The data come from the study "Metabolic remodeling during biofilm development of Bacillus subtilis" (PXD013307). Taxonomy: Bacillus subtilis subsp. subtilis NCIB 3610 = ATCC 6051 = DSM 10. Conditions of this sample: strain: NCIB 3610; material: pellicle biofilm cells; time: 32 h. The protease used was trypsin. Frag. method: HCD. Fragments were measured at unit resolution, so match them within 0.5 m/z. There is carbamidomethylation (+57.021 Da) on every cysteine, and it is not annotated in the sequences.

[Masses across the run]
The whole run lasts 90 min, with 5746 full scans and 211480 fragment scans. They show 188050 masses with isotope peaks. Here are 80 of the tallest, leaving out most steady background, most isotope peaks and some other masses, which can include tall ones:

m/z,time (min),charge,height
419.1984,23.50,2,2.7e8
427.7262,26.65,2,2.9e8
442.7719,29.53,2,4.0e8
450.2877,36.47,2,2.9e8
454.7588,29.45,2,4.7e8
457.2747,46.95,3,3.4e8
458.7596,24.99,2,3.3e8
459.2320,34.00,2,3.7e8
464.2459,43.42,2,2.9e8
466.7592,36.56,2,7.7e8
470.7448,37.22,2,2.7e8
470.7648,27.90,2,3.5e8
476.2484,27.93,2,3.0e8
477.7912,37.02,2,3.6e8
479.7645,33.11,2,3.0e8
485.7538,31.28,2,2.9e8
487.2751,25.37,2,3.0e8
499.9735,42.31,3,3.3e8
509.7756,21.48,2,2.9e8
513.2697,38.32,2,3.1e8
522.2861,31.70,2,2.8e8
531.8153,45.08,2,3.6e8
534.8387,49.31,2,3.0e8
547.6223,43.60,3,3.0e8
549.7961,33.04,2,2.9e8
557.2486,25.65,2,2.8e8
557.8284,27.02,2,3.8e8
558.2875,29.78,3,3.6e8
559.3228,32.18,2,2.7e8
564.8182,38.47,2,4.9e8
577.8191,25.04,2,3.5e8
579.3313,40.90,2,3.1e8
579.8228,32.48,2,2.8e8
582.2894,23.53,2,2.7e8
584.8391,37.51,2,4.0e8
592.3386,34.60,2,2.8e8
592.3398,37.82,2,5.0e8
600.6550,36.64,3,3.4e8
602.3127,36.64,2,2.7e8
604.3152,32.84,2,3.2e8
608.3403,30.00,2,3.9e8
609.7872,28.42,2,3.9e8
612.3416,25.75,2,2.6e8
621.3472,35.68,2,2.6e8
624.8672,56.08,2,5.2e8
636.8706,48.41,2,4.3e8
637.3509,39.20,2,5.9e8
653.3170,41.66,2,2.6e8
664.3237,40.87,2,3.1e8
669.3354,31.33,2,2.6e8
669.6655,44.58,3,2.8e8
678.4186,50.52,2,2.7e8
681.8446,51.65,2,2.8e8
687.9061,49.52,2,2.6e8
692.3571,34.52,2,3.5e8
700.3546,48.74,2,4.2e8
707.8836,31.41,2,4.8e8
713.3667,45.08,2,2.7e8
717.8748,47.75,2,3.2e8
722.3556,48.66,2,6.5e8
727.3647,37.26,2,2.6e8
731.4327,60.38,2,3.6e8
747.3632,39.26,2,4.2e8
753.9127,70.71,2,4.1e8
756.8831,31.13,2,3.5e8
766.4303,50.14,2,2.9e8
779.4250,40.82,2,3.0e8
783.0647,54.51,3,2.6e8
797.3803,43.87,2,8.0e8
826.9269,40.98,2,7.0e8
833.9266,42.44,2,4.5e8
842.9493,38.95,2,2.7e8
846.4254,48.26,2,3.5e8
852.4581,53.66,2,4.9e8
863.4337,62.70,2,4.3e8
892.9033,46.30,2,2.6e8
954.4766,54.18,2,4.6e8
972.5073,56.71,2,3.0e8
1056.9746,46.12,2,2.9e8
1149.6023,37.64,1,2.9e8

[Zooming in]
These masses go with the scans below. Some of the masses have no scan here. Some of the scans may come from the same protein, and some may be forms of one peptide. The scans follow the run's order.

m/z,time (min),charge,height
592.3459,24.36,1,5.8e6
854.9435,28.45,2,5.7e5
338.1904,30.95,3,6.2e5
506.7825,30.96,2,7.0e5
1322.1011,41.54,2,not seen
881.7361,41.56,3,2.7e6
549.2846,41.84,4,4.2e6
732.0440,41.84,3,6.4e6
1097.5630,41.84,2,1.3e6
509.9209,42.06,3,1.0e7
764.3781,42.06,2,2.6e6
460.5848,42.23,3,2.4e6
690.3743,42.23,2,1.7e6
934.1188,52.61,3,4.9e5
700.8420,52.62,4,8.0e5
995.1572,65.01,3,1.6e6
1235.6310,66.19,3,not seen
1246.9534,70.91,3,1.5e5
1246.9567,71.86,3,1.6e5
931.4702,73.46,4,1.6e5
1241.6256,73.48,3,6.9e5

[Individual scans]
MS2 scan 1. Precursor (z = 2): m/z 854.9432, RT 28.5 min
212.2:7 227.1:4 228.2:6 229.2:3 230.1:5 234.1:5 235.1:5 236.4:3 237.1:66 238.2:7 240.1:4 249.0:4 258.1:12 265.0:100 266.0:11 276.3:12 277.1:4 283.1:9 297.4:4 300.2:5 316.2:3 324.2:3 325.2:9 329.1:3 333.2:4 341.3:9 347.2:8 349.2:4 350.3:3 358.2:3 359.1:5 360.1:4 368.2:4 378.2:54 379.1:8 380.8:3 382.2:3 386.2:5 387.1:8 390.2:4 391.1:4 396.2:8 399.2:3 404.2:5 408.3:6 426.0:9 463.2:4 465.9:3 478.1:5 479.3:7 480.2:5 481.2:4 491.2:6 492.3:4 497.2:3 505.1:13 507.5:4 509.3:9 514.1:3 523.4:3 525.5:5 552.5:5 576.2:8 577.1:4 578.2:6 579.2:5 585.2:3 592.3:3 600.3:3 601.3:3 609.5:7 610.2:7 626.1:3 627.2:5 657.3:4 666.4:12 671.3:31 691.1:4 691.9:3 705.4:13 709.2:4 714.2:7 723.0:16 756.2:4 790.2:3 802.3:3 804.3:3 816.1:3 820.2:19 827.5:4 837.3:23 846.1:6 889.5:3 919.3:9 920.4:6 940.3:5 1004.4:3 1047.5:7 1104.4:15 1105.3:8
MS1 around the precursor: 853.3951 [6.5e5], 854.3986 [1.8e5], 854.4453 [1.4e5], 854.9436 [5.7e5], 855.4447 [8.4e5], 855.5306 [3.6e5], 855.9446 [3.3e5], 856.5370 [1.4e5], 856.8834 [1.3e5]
Fragment ions: 237.1 -> a2 | 258.1 -> y2-H2O | 265.0 -> b2 | 276.3 -> y2 | 378.2 -> b3 | 379.1 -> b3 iso1 | 387.1 -> y3-NH3 | 404.2 -> y3 | 463.2 -> a4 | 491.2 -> b4 | 505.1 -> y4 | 576.2 -> y5 | 666.4 -> y12^2 | 705.4 -> y6 | 723.0 -> y13^2 | 790.2 -> b7 | 802.3 -> y7-H2O | 820.2 -> y7 | 889.5 -> b8 | 919.3 -> y8 | 920.4 -> y8 iso1 | 1004.4 -> b9 | 1047.5 -> y9 | 1104.4 -> y10 | 1105.3 -> y10 iso1
Top candidate: TYLINGKVDEATQEK [99%]

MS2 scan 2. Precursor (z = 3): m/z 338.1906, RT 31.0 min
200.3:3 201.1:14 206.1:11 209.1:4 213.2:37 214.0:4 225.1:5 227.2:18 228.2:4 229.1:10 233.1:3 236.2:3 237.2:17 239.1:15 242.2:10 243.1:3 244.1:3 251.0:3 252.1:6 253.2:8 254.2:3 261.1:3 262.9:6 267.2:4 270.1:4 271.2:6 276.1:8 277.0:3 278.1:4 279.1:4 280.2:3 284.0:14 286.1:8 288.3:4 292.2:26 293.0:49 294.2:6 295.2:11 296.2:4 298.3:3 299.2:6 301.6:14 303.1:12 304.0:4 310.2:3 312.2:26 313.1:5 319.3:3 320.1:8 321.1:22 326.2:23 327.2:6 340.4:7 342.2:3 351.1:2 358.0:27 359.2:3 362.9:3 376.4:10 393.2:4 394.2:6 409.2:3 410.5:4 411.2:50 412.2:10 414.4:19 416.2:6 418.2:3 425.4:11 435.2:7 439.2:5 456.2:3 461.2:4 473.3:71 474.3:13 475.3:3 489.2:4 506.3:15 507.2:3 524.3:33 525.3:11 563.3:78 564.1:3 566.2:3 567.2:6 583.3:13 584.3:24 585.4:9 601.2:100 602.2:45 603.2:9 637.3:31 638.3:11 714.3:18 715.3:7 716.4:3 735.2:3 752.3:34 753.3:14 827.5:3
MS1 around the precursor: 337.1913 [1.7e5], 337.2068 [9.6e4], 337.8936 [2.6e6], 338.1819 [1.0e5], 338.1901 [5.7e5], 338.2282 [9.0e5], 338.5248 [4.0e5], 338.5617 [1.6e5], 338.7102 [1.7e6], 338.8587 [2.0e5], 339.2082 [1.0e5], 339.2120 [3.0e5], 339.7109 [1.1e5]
Fragment ions: 206.1 -> y3^2 | 213.2 -> y5^3 | 233.1 -> a2 | 261.1 -> b2 | 284.0 -> y7^3 | 295.2 -> y2-NH3 | 301.6 -> b5^2 | 312.2 -> y2 | 358.0 -> b3-H2O | 411.2 -> y3 | 412.2 -> y3 iso1 | 425.4 -> y7^2 | 489.2 -> b4 | 524.3 -> y4 | 525.3 -> y4 iso1 | 584.3 -> b5-H2O | 585.4 -> b5-H2O iso1 | 637.3 -> y5 | 638.3 -> y5 iso1 | 752.3 -> y6 | 753.3 -> y6 iso1
Top candidate: YPDLIVHR [99%]

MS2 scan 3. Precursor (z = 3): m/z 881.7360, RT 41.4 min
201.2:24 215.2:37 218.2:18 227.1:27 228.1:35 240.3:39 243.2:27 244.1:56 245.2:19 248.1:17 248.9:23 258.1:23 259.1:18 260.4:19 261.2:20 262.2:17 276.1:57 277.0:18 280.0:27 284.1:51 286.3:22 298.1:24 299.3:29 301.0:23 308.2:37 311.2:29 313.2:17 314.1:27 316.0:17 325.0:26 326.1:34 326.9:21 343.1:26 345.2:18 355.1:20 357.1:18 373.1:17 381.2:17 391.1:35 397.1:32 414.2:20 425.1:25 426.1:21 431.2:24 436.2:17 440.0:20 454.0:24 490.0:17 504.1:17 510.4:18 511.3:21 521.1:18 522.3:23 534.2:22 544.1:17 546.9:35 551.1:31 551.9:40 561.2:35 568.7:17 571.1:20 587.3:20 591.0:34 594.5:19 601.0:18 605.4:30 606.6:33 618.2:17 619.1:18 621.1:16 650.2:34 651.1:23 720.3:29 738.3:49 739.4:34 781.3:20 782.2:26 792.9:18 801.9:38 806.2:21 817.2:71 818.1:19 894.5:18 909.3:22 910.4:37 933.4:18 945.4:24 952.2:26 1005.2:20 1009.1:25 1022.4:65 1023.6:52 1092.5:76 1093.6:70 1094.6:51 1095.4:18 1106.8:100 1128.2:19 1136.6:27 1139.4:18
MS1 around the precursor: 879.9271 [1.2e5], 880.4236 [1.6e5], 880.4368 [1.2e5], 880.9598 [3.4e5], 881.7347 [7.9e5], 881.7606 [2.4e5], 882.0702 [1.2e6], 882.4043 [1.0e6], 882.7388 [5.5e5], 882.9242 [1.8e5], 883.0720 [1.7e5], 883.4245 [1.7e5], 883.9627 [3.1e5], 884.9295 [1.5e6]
Fragment ions: 258.1 -> y2-H2O | 276.1 -> y2 | 308.2 -> b3 | 373.1 -> y3-H2O | 391.1 -> y3 | 504.1 -> y4 | 511.3 -> b10^2 | 546.9 -> b11^2 or y10^2 | 605.4 -> y5 | 720.3 -> y6 | 738.3 -> b7 | 817.2 -> y7 | 818.1 -> y7 iso1 | 1092.5 -> y10 or b11
Top candidate: HGLPGEFPADAMEQASSTPDTIDEK [99%]

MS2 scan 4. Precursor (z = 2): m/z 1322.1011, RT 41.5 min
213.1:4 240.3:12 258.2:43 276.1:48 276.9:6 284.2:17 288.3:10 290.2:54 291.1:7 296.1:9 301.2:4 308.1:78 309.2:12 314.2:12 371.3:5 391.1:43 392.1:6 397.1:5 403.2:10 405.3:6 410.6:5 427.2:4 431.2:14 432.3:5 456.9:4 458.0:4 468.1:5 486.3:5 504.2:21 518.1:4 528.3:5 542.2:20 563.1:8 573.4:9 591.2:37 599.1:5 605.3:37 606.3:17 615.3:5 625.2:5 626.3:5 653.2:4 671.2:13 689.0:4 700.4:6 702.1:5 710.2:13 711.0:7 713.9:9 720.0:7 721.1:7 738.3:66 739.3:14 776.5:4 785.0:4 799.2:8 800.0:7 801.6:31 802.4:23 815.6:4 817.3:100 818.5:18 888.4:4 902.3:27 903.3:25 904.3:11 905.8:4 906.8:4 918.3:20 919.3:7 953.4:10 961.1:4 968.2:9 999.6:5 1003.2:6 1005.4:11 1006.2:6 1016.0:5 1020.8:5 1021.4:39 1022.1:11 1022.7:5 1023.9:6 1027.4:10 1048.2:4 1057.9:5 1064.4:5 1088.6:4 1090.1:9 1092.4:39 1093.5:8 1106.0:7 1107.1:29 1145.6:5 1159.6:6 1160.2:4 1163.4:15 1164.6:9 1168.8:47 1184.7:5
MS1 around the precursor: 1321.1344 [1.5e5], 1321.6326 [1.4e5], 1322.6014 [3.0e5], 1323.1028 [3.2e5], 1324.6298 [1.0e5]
Same neutral mass as scan 3, in a different charge state and at about the same time. Shared peaks include scan 3's b3, b7, y2, y3, y4, y5 and y7.
Fragment ions: 276.1 -> y2 | 290.2 -> b3-H2O | 308.1 -> b3 | 391.1 -> y3 | 392.1 -> y3 iso1 | 405.3 -> b4 | 486.3 -> y4-H2O | 504.2 -> y4 | 591.2 -> b6 | 605.3 -> y5 | 606.3 -> y5 iso1 | 710.2 -> a7 | 738.3 -> b7 | 739.3 -> b7 iso1 | 817.3 -> y7 | 888.4 -> b9-H2O | 918.3 -> y8 | 919.3 -> y8 iso1 | 953.4 -> y18^2 or b19-H2O^2 | 1005.4 -> y9 | 1006.2 -> y9 iso1 | 1021.4 -> b10 | 1027.4 -> y19^2 | 1064.4 -> a11 | 1092.4 -> y10 or b11 | 1163.4 -> y11 | 1164.6 -> y11 iso1 | 1168.8 -> y22^2
Top candidate: HGLPGEFPADAMEQASSTPDTIDEK [99%]

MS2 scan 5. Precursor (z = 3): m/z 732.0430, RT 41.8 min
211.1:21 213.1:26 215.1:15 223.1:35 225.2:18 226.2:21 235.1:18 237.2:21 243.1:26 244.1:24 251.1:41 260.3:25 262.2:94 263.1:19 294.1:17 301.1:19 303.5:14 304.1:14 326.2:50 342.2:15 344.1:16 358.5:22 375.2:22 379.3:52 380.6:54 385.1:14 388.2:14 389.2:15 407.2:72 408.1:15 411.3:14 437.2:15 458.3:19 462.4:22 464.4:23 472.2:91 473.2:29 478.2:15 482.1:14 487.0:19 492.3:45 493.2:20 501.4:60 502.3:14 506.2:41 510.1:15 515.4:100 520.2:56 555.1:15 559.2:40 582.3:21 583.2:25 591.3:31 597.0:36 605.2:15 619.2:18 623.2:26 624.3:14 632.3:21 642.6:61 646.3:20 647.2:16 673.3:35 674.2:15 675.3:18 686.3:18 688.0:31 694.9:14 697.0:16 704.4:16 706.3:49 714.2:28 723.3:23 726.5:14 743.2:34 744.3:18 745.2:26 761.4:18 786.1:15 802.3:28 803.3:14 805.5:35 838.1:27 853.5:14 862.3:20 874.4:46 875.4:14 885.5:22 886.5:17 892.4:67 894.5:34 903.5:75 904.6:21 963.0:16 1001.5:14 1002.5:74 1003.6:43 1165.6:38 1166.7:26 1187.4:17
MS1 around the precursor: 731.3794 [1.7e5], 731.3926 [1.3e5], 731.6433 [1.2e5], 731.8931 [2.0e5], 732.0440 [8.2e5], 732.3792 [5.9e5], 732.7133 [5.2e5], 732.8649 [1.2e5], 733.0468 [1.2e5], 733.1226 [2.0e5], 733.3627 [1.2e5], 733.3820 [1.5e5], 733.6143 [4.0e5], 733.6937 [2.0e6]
Fragment ions: 262.2 -> y2 | 375.2 -> y3 | 389.2 -> b4-H2O | 407.2 -> b4 | 408.1 -> b4 iso1 | 472.2 -> y4 | 473.2 -> y4 iso1 | 515.4 -> b10^2 | 520.2 -> b5 | 559.2 -> y5 | 583.2 -> y10^2 | 591.3 -> b6 | 597.0 -> b11^2 | 642.6 -> y17^3 | 646.3 -> b12^2 | 673.3 -> y6 | 674.2 -> y6 iso1 | 697.0 -> b13^2 | 706.3 -> b7 | 761.4 -> b14^2 | 802.3 -> y7 or y14^2 | 805.5 -> b8 | 838.1 -> y15^2 | 892.4 -> b9 | 894.5 -> y16^2 | 903.5 -> y8 | 904.6 -> y8 iso1 | 963.0 -> y17^2 | 1002.5 -> y9 | 1003.6 -> y9 iso1 | 1165.6 -> y10 | 1166.7 -> y10 iso1
Top candidate: LGVHIADVSHYVTENSPIDK [99%]

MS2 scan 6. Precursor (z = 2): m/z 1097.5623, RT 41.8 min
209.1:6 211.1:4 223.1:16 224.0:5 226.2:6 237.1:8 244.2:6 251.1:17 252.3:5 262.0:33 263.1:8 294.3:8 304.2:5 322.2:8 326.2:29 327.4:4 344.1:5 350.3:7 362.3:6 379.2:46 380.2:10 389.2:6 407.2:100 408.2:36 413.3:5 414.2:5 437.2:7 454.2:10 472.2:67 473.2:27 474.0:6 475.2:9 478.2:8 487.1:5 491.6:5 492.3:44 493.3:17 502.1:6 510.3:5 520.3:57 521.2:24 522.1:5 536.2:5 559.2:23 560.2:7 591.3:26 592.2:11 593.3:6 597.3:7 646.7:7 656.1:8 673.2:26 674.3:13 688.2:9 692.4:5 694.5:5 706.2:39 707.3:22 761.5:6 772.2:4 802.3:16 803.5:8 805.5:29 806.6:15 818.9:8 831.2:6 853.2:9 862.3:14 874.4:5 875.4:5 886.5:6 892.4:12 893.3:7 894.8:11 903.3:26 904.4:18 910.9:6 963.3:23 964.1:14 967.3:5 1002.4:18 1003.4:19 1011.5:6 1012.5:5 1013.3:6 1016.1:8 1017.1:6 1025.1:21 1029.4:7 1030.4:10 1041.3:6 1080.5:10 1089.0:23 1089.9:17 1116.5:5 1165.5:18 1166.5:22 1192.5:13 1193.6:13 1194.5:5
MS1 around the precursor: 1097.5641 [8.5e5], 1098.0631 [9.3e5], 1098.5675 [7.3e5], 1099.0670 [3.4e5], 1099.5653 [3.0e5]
Same neutral mass as scan 5, in a different charge state and at about the same time. Recurring here: that scan's b9, y2, y4, y5, y6, y8, y9 and y10.
Fragment ions: 262.0 -> y2 | 379.2 -> a4 | 389.2 -> b4-H2O | 407.2 -> b4 | 408.2 -> b4 iso1 | 454.2 -> y4-H2O | 472.2 -> y4 | 473.2 -> y4 iso1 | 502.1 -> b5-H2O | 520.3 -> b5 | 521.2 -> b5 iso1 | 559.2 -> y5 | 560.2 -> y5 iso1 | 591.3 -> b6 | 592.2 -> b6 iso1 | 673.2 -> y6 | 674.3 -> y6 iso1 | 706.2 -> b7 | 707.3 -> b7 iso1 | 802.3 -> y7 | 803.5 -> y7 iso1 | 805.5 -> b8 | 806.6 -> b8 iso1 | 874.4 -> b9-H2O | 892.4 -> b9 | 893.3 -> b9 iso1 | 903.3 -> y8 | 904.4 -> y8 iso1 | 1002.4 -> y9 | 1011.5 -> b10-H2O | 1029.4 -> b10 | 1165.5 -> y10 | 1192.5 -> b11
Top candidate: LGVHIADVSHYVTENSPIDK [99%]

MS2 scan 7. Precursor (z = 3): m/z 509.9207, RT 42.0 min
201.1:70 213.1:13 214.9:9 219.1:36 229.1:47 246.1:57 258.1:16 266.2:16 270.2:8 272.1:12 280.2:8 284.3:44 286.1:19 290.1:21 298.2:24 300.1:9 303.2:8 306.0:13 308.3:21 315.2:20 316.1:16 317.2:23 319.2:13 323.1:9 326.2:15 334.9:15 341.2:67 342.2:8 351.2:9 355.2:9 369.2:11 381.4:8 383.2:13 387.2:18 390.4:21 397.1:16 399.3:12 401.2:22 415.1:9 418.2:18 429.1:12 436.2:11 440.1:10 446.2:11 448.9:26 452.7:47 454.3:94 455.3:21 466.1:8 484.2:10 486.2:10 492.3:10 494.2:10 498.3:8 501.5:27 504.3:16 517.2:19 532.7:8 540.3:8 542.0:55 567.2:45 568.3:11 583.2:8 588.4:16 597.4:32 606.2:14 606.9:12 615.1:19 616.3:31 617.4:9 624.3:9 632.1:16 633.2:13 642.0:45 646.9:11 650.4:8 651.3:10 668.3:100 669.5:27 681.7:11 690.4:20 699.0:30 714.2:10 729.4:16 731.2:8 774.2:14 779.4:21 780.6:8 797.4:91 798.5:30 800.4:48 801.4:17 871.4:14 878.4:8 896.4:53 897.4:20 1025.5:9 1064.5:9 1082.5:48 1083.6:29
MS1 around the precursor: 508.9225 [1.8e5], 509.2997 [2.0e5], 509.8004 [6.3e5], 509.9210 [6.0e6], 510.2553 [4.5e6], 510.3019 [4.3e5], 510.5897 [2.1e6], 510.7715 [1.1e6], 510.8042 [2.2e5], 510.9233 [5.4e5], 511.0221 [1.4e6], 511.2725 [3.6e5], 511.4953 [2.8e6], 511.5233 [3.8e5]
Fragment ions: 246.1 -> b2 | 284.3 -> y2 or y5^2 | 317.2 -> b3 | 323.1 -> y3-H2O | 341.2 -> y3 | 399.3 -> y7^2 | 429.1 -> b4-NH3 | 436.2 -> y4-H2O | 446.2 -> b4 | 448.9 -> y8^2 | 454.3 -> y4 | 455.3 -> y4 iso1 | 466.1 -> y13^3 | 542.0 -> y10^2 | 567.2 -> y5 | 568.3 -> y5 iso1 | 606.2 -> y11^2 | 632.1 -> b6 | 642.0 -> y12^2 | 650.4 -> y6-H2O | 651.3 -> y6-NH3 | 668.3 -> y6 | 669.5 -> y6 iso1 | 699.0 -> y13^2 | 731.2 -> b7 | 797.4 -> y7 | 798.5 -> y7 iso1 | 878.4 -> y8-H2O | 896.4 -> y8 | 897.4 -> y8 iso1 | 1025.5 -> y9 | 1082.5 -> y10 | 1083.6 -> y10 iso1
Top candidate: MNAEGEVETILGHK [99%]

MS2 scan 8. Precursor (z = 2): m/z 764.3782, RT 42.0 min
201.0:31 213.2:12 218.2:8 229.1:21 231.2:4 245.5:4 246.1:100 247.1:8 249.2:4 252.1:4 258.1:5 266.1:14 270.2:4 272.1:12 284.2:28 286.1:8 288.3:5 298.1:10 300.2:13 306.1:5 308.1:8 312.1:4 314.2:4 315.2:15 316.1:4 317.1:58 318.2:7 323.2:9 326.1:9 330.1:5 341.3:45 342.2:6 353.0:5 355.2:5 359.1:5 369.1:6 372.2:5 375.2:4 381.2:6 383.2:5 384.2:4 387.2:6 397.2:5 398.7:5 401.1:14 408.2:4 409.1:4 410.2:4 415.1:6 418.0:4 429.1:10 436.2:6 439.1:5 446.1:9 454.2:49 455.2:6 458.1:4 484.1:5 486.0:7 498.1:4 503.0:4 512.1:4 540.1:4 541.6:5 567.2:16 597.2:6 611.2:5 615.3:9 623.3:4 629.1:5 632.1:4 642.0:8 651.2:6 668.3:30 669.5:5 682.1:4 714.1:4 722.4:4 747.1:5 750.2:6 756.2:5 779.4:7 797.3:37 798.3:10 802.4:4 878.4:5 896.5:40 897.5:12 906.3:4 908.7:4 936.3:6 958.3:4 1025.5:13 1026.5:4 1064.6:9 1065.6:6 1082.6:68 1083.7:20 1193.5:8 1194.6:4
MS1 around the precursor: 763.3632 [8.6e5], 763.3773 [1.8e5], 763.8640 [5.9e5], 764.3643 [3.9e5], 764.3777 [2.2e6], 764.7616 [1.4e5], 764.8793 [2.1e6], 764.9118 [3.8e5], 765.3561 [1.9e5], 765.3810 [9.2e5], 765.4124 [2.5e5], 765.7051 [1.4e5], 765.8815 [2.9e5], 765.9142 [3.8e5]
The same neutral mass as scan 7, at another charge and at about the same time. Shared peaks include that scan's y3, y4, y5, y6, y7, y8, y9 and y10.
Fragment ions: 218.2 -> a2 | 229.1 -> b2-NH3 | 246.1 -> b2 | 266.1 -> y2-H2O | 284.2 -> y2 | 300.2 -> b3-NH3 | 317.1 -> b3 | 323.2 -> y3-H2O | 341.3 -> y3 | 418.0 -> a4 | 429.1 -> b4-NH3 | 436.2 -> y4-H2O | 446.1 -> b4 | 454.2 -> y4 | 455.2 -> y4 iso1 | 486.0 -> b5-NH3 | 567.2 -> y5 | 615.3 -> b6-NH3 | 668.3 -> y6 | 669.5 -> y6 iso1 | 714.1 -> b7-NH3 | 779.4 -> y7-H2O | 797.3 -> y7 | 798.3 -> y7 iso1 | 878.4 -> y8-H2O | 896.5 -> y8 | 897.5 -> y8 iso1 | 1025.5 -> y9 | 1026.5 -> y9 iso1 | 1064.6 -> y10-H2O | 1082.6 -> y10 | 1083.7 -> y10 iso1 | 1193.5 -> y11-H2O
Top candidate: MNAEGEVETILGHK [99%]

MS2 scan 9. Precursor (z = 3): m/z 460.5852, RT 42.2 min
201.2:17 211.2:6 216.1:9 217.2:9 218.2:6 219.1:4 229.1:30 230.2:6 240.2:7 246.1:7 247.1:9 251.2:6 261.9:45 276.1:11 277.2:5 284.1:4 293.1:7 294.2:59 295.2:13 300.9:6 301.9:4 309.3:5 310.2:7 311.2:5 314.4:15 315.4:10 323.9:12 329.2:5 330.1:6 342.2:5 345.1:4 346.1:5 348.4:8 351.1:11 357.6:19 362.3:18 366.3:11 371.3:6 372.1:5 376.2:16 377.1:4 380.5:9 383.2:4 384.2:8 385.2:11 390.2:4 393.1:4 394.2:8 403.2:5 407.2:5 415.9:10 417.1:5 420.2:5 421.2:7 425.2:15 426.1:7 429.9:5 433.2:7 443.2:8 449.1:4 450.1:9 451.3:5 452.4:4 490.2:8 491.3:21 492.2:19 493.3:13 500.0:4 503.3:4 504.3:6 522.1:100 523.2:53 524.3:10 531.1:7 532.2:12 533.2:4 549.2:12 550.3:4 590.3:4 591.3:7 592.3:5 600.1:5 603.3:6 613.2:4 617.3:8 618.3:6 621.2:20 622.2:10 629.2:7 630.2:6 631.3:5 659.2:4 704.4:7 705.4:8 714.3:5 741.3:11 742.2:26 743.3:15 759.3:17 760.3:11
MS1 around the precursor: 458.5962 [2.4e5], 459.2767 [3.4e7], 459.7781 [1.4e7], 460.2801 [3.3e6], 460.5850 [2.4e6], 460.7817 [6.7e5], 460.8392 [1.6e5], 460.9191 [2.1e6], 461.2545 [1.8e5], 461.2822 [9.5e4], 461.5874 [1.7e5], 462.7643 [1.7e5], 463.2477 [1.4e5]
Fragment ions: 229.1 -> a2 | 261.9 -> y4^2 | 276.1 -> y2-H2O | 294.2 -> y2 | 420.2 -> b3 | 425.2 -> y3 | 522.1 -> y4 | 532.2 -> b4-NH3 | 533.2 -> b4-NH3 iso1 | 549.2 -> b4 | 550.3 -> b4 iso1 | 617.3 -> b10^2 or y10-H2O^2 | 621.2 -> y5 | 622.2 -> y5 iso1 | 741.3 -> b6-H2O | 759.3 -> b6
Top candidate: QKYEPLVPMFK [99%]

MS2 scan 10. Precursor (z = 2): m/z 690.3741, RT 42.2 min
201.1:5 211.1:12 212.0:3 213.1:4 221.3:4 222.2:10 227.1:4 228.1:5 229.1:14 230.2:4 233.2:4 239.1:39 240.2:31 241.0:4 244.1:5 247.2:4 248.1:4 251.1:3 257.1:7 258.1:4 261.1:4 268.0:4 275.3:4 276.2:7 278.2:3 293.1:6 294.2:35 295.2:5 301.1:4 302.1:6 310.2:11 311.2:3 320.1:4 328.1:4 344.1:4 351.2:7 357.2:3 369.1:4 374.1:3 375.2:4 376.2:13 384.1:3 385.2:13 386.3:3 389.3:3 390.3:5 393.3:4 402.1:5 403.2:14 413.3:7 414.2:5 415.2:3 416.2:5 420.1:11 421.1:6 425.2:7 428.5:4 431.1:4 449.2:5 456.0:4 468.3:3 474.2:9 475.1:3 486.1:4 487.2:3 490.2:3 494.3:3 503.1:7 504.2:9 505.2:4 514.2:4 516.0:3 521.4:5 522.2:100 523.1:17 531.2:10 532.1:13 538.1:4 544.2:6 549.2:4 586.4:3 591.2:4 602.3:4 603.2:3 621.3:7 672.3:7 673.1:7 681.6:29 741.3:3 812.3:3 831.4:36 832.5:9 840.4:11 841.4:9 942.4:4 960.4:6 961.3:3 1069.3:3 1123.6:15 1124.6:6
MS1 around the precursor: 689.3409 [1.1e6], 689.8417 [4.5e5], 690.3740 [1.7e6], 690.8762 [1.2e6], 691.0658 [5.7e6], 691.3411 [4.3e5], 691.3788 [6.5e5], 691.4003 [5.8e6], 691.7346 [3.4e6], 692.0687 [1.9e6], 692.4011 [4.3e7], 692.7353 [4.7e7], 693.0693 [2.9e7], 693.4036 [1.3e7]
Same neutral mass as scan 9, at another charge and at about the same time. Shared peaks include that scan's b3, b4, y2, y3, y4 and y5.
Fragment ions: 229.1 -> a2 | 239.1 -> b2-H2O | 257.1 -> b2 | 276.2 -> y2-H2O | 294.2 -> y2 | 402.1 -> b3-H2O | 403.2 -> b3-NH3 | 420.1 -> b3 | 425.2 -> y3 | 504.2 -> y4-H2O | 522.2 -> y4 | 523.1 -> y4 iso1 | 531.2 -> b4-H2O | 532.1 -> b4-NH3 | 549.2 -> b4 | 621.3 -> y5 | 681.6 -> p-H2O^2 | 741.3 -> b6-H2O | 831.4 -> y7 | 832.5 -> y7 iso1 | 840.4 -> b7-H2O | 942.4 -> y8-H2O | 960.4 -> y8 | 961.3 -> y8 iso1 | 1123.6 -> y9 | 1124.6 -> y9 iso1
Top candidate: QKYEPLVPMFK [99%]

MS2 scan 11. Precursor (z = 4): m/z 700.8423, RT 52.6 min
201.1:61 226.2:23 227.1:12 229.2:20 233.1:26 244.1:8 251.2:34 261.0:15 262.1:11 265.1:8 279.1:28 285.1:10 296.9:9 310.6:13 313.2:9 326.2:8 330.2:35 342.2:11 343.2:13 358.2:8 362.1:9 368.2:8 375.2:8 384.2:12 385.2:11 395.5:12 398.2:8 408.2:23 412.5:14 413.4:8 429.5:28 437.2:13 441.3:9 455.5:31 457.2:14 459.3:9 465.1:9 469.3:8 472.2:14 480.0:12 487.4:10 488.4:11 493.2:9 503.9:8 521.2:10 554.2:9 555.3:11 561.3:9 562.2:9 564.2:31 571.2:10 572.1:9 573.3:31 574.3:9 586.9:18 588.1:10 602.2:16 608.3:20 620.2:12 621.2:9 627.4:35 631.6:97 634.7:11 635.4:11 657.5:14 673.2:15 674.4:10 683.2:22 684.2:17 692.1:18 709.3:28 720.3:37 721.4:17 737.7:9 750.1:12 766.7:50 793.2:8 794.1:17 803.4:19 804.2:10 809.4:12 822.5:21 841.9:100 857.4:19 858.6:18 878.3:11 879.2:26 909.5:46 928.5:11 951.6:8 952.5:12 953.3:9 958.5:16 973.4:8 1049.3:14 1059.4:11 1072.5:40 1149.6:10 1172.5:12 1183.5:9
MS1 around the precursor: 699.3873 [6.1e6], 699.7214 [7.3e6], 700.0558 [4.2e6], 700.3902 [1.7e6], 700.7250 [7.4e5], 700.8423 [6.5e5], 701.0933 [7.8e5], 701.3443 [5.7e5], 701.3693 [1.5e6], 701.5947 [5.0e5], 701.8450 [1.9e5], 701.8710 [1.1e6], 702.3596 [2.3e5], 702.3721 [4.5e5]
Fragment ions: 251.2 -> a2 | 261.0 -> b2-H2O | 279.1 -> b2 | 472.2 -> y4 | 573.3 -> y5 | 574.3 -> y5 iso1 | 608.3 -> b11^2 | 720.3 -> y6 | 721.4 -> y6 iso1 | 750.1 -> y12^2 | 766.7 -> b14^2 or y20^3 | 857.4 -> y7 | 958.5 -> y8 | 1049.3 -> y18^2
Top candidate: YDPQSLGHFGLSTEFYTHFTSPIR [99%]

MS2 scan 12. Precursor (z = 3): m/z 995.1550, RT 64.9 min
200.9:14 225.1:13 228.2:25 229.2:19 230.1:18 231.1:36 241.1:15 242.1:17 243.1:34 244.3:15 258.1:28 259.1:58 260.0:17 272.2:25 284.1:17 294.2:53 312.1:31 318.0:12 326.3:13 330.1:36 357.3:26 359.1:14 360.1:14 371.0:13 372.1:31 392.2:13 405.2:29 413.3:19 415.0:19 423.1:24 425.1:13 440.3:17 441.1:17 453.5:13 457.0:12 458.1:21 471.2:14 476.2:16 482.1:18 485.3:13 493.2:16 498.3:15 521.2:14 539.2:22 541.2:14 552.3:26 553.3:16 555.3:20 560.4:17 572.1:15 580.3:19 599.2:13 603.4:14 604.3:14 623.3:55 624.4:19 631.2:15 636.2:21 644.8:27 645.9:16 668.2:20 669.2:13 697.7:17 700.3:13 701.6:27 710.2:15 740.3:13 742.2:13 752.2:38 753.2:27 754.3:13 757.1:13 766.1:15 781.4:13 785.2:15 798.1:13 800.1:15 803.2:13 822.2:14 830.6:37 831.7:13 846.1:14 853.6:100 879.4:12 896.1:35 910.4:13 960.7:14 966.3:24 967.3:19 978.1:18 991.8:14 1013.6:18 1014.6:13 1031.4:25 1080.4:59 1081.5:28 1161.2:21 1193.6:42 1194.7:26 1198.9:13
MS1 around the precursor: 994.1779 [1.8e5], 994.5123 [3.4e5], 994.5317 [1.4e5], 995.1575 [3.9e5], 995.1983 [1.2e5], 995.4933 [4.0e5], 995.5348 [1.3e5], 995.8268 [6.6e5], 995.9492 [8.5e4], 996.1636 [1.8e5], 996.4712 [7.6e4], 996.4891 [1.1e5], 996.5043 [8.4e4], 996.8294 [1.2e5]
Fragment ions: 231.1 -> a2 | 241.1 -> b2-H2O | 259.1 -> b2 | 294.2 -> y2 | 312.1 -> b3-H2O or y5^2 | 330.1 -> b3 | 405.2 -> y3-H2O | 493.2 -> b4 | 552.3 -> y4 | 580.3 -> b10^2 | 604.3 -> b5-NH3 | 623.3 -> y5 | 624.4 -> y5 iso1 | 644.8 -> b11^2 | 700.3 -> b6-H2O | 701.6 -> b12^2 | 752.2 -> y6 | 766.1 -> b13^2 | 830.6 -> b14^2 | 853.6 -> y7 | 896.1 -> b15^2 | 1080.4 -> y9 | 1081.5 -> y9 iso1 | 1193.6 -> y10 | 1194.7 -> y10 iso1
Top candidate: EEAYKPLTVQELEEMLNITEAEEFK [99%]

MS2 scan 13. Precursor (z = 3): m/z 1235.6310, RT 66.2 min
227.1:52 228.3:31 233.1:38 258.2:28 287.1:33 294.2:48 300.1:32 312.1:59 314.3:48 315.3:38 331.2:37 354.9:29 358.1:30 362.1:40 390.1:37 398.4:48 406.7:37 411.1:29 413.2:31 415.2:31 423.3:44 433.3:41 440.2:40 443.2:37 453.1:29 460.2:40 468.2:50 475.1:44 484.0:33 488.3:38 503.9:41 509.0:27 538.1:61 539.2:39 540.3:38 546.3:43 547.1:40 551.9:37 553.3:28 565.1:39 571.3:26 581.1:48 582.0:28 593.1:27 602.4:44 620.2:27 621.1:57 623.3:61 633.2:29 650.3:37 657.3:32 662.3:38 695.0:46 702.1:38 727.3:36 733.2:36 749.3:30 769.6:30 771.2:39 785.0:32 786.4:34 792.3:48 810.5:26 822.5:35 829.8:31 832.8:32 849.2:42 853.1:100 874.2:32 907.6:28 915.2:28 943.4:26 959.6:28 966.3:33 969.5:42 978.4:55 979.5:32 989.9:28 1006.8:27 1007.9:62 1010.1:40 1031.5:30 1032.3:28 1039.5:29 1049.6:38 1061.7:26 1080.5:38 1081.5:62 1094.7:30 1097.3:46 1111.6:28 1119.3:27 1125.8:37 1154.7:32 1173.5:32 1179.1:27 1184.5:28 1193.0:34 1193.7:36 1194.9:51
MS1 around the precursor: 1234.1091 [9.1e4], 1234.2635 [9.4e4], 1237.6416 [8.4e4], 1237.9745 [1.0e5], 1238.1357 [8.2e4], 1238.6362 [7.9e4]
Fragment ions: 227.1 -> b2 | 294.2 -> y2 | 423.3 -> y3 | 623.3 -> y5 | 966.3 -> y8 | 978.4 -> b8 | 979.5 -> b8 iso1 | 1031.5 -> b9-H2O | 1049.6 -> b9 | 1080.5 -> y9 | 1125.8 -> b19^2 | 1184.5 -> a10 | 1193.7 -> y10
Top candidate: LLSFMKEEAYKPLTVQELEEMLNITEAEEFK selected as M+2 [75%] or LLSFMKEEAYKPLTVKELEEMLNITEAEEFK selected as M+2 [20%]
The fragments do not clearly separate these candidates.

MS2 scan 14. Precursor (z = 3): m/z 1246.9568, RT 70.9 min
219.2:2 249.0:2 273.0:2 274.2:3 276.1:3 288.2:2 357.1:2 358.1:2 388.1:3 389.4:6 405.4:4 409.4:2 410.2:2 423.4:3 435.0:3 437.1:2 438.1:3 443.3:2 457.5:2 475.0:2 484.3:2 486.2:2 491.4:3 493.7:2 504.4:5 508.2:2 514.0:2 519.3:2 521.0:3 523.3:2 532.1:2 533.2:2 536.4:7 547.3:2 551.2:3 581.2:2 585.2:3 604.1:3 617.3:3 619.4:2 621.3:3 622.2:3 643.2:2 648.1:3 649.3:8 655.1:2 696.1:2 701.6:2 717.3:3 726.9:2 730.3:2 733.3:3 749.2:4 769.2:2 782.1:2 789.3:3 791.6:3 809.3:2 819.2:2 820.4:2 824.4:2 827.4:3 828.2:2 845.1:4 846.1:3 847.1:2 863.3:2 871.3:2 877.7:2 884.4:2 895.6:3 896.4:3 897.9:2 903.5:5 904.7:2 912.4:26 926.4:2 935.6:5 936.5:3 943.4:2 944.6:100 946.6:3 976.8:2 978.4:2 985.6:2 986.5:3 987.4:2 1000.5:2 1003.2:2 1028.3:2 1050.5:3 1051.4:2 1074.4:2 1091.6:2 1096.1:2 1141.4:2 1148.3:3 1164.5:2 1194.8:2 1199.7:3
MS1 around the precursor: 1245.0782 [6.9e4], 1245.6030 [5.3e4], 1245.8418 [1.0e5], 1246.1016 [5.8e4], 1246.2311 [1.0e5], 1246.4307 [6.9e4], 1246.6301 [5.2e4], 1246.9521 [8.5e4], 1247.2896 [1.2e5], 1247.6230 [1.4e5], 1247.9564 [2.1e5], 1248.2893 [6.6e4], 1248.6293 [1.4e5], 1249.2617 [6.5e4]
Fragment ions: 274.2 -> y2 | 276.1 -> b3 | 504.4 -> y4 | 536.4 -> b5 | 617.3 -> y5 | 649.3 -> b6 | 903.5 -> y8 | 1000.5 -> y18^2 | 1050.5 -> y9 | 1051.4 -> y9 iso1
Top candidate: GFAFLLPEDTSLSDVFIPPNELNTAM(ox)NGDIVMVR [90%]

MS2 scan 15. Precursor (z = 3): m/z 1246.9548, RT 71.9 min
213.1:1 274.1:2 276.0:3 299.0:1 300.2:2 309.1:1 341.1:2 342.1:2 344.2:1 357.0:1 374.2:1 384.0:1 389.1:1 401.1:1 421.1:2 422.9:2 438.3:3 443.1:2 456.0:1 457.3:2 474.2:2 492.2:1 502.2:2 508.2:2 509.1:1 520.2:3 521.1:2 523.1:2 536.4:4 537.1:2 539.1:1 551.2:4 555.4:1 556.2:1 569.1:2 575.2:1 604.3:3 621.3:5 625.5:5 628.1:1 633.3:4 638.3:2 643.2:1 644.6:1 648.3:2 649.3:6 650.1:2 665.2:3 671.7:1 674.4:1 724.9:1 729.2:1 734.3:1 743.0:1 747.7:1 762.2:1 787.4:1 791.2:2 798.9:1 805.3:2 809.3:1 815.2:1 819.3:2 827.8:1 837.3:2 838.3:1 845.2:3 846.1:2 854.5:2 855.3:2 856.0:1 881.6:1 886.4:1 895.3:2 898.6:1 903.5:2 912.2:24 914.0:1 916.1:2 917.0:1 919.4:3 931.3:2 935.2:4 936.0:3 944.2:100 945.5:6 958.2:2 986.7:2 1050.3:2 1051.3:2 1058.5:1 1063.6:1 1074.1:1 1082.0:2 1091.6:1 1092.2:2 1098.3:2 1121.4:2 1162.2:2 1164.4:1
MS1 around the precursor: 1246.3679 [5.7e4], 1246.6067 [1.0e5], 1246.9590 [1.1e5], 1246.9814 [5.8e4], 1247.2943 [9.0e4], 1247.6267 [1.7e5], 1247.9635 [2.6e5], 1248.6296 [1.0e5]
Same precursor as scan 14. A modification may sit on another residue here, which would move the fragments between the two sites. Shared peaks include that scan's b3, b5 and b6.
Fragment ions: 276.0 -> b3 | 502.2 -> y4-H2O | 508.2 -> a5 | 520.2 -> y4 | 536.4 -> b5 | 621.3 -> a6 | 633.3 -> y5 | 649.3 -> b6 | 650.1 -> b6 iso1 | 919.4 -> y8 | 944.2 -> y17^2
Top candidate: GFAFLLPEDTSLSDVFIPPNELNTAMNGDIVM(ox)VR [98%]

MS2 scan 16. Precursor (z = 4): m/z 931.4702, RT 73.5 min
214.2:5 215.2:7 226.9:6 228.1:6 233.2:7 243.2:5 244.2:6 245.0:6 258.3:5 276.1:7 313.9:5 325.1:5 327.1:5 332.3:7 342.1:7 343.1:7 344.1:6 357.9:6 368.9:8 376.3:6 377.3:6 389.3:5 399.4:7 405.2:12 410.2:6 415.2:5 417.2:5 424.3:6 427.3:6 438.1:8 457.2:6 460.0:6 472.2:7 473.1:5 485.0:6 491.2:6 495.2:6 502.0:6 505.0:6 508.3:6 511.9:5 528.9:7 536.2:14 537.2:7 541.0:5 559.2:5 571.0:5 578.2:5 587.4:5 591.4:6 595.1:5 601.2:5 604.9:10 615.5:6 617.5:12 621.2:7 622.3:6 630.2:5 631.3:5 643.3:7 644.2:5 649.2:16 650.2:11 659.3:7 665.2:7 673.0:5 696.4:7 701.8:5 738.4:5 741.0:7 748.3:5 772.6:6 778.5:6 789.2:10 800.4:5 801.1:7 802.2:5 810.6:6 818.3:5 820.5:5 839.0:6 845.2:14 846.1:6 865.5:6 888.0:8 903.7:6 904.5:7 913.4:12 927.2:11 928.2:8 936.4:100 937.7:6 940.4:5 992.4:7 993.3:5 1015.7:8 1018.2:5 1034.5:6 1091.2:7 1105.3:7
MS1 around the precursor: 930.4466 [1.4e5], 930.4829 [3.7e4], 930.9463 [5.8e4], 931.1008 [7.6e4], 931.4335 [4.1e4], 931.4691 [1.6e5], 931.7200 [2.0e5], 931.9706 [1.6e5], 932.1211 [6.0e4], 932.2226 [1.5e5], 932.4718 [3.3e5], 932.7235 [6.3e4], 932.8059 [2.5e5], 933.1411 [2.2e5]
Compared with scan 15, this peptide measures about 15.99 Da lighter. Shared peaks include scan 15's b3, b5 and b6. Moved by the same mass, divided by the ion's charge: scan 15's y5 to 617.5, y17^2 to 936.4.
Fragment ions: 276.1 -> b3 | 405.2 -> y3 | 536.2 -> b5 | 617.5 -> y5 | 649.2 -> b6 | 789.2 -> y7 | 936.4 -> y17^2 | 1034.5 -> y9
Top candidate: GFAFLLPEDTSLSDVFIPPNELNTAMNGDIVMVR [90%]

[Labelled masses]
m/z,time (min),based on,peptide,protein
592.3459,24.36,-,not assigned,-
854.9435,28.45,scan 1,TYLINGKVDEATQEK,rnr
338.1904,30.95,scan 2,YPDLIVHR,rnr
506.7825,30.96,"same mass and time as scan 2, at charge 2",YPDLIVHR,rnr
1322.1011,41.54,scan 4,HGLPGEFPADAMEQASSTPDTIDEK,rnr
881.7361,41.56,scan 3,HGLPGEFPADAMEQASSTPDTIDEK,rnr
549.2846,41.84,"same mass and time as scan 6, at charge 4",LGVHIADVSHYVTENSPIDK,rnr
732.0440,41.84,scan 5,LGVHIADVSHYVTENSPIDK,rnr
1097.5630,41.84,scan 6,LGVHIADVSHYVTENSPIDK,rnr
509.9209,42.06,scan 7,MNAEGEVETILGHK,rnr
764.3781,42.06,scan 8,MNAEGEVETILGHK,rnr
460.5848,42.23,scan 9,QKYEPLVPMFK,rnr
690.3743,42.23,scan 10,QKYEPLVPMFK,rnr
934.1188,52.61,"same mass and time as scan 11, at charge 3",YDPQSLGHFGLSTEFYTHFTSPIR,rnr
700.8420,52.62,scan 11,YDPQSLGHFGLSTEFYTHFTSPIR,rnr
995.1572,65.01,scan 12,EEAYKPLTVQELEEMLNITEAEEFK,rnr
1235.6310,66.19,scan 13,LLSFMKEEAYKPLTVQELEEMLNITEAEEFK selected as M+2 (uncertain),"rnr, if the peptide is right"
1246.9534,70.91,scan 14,GFAFLLPEDTSLSDVFIPPNELNTAM(ox)NGDIVMVR,rnr
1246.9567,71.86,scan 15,GFAFLLPEDTSLSDVFIPPNELNTAMNGDIVM(ox)VR,rnr
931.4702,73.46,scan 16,GFAFLLPEDTSLSDVFIPPNELNTAMNGDIVMVR,rnr
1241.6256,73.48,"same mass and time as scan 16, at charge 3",GFAFLLPEDTSLSDVFIPPNELNTAMNGDIVMVR,rnr

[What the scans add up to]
- Scans 1, 2, 3, 4, 5, 6, 7, 8, 9, 10, 11, 12, 14, 15 and 16: 9 peptides of Ribonuclease R (rnr, O32231). These scans cover residues 16-40, 82-115, 192-205, 219-243, 283-302, 387-397, 538-561, 563-570 and 574-588 of its 779 residues. Scan 13 may belong here too.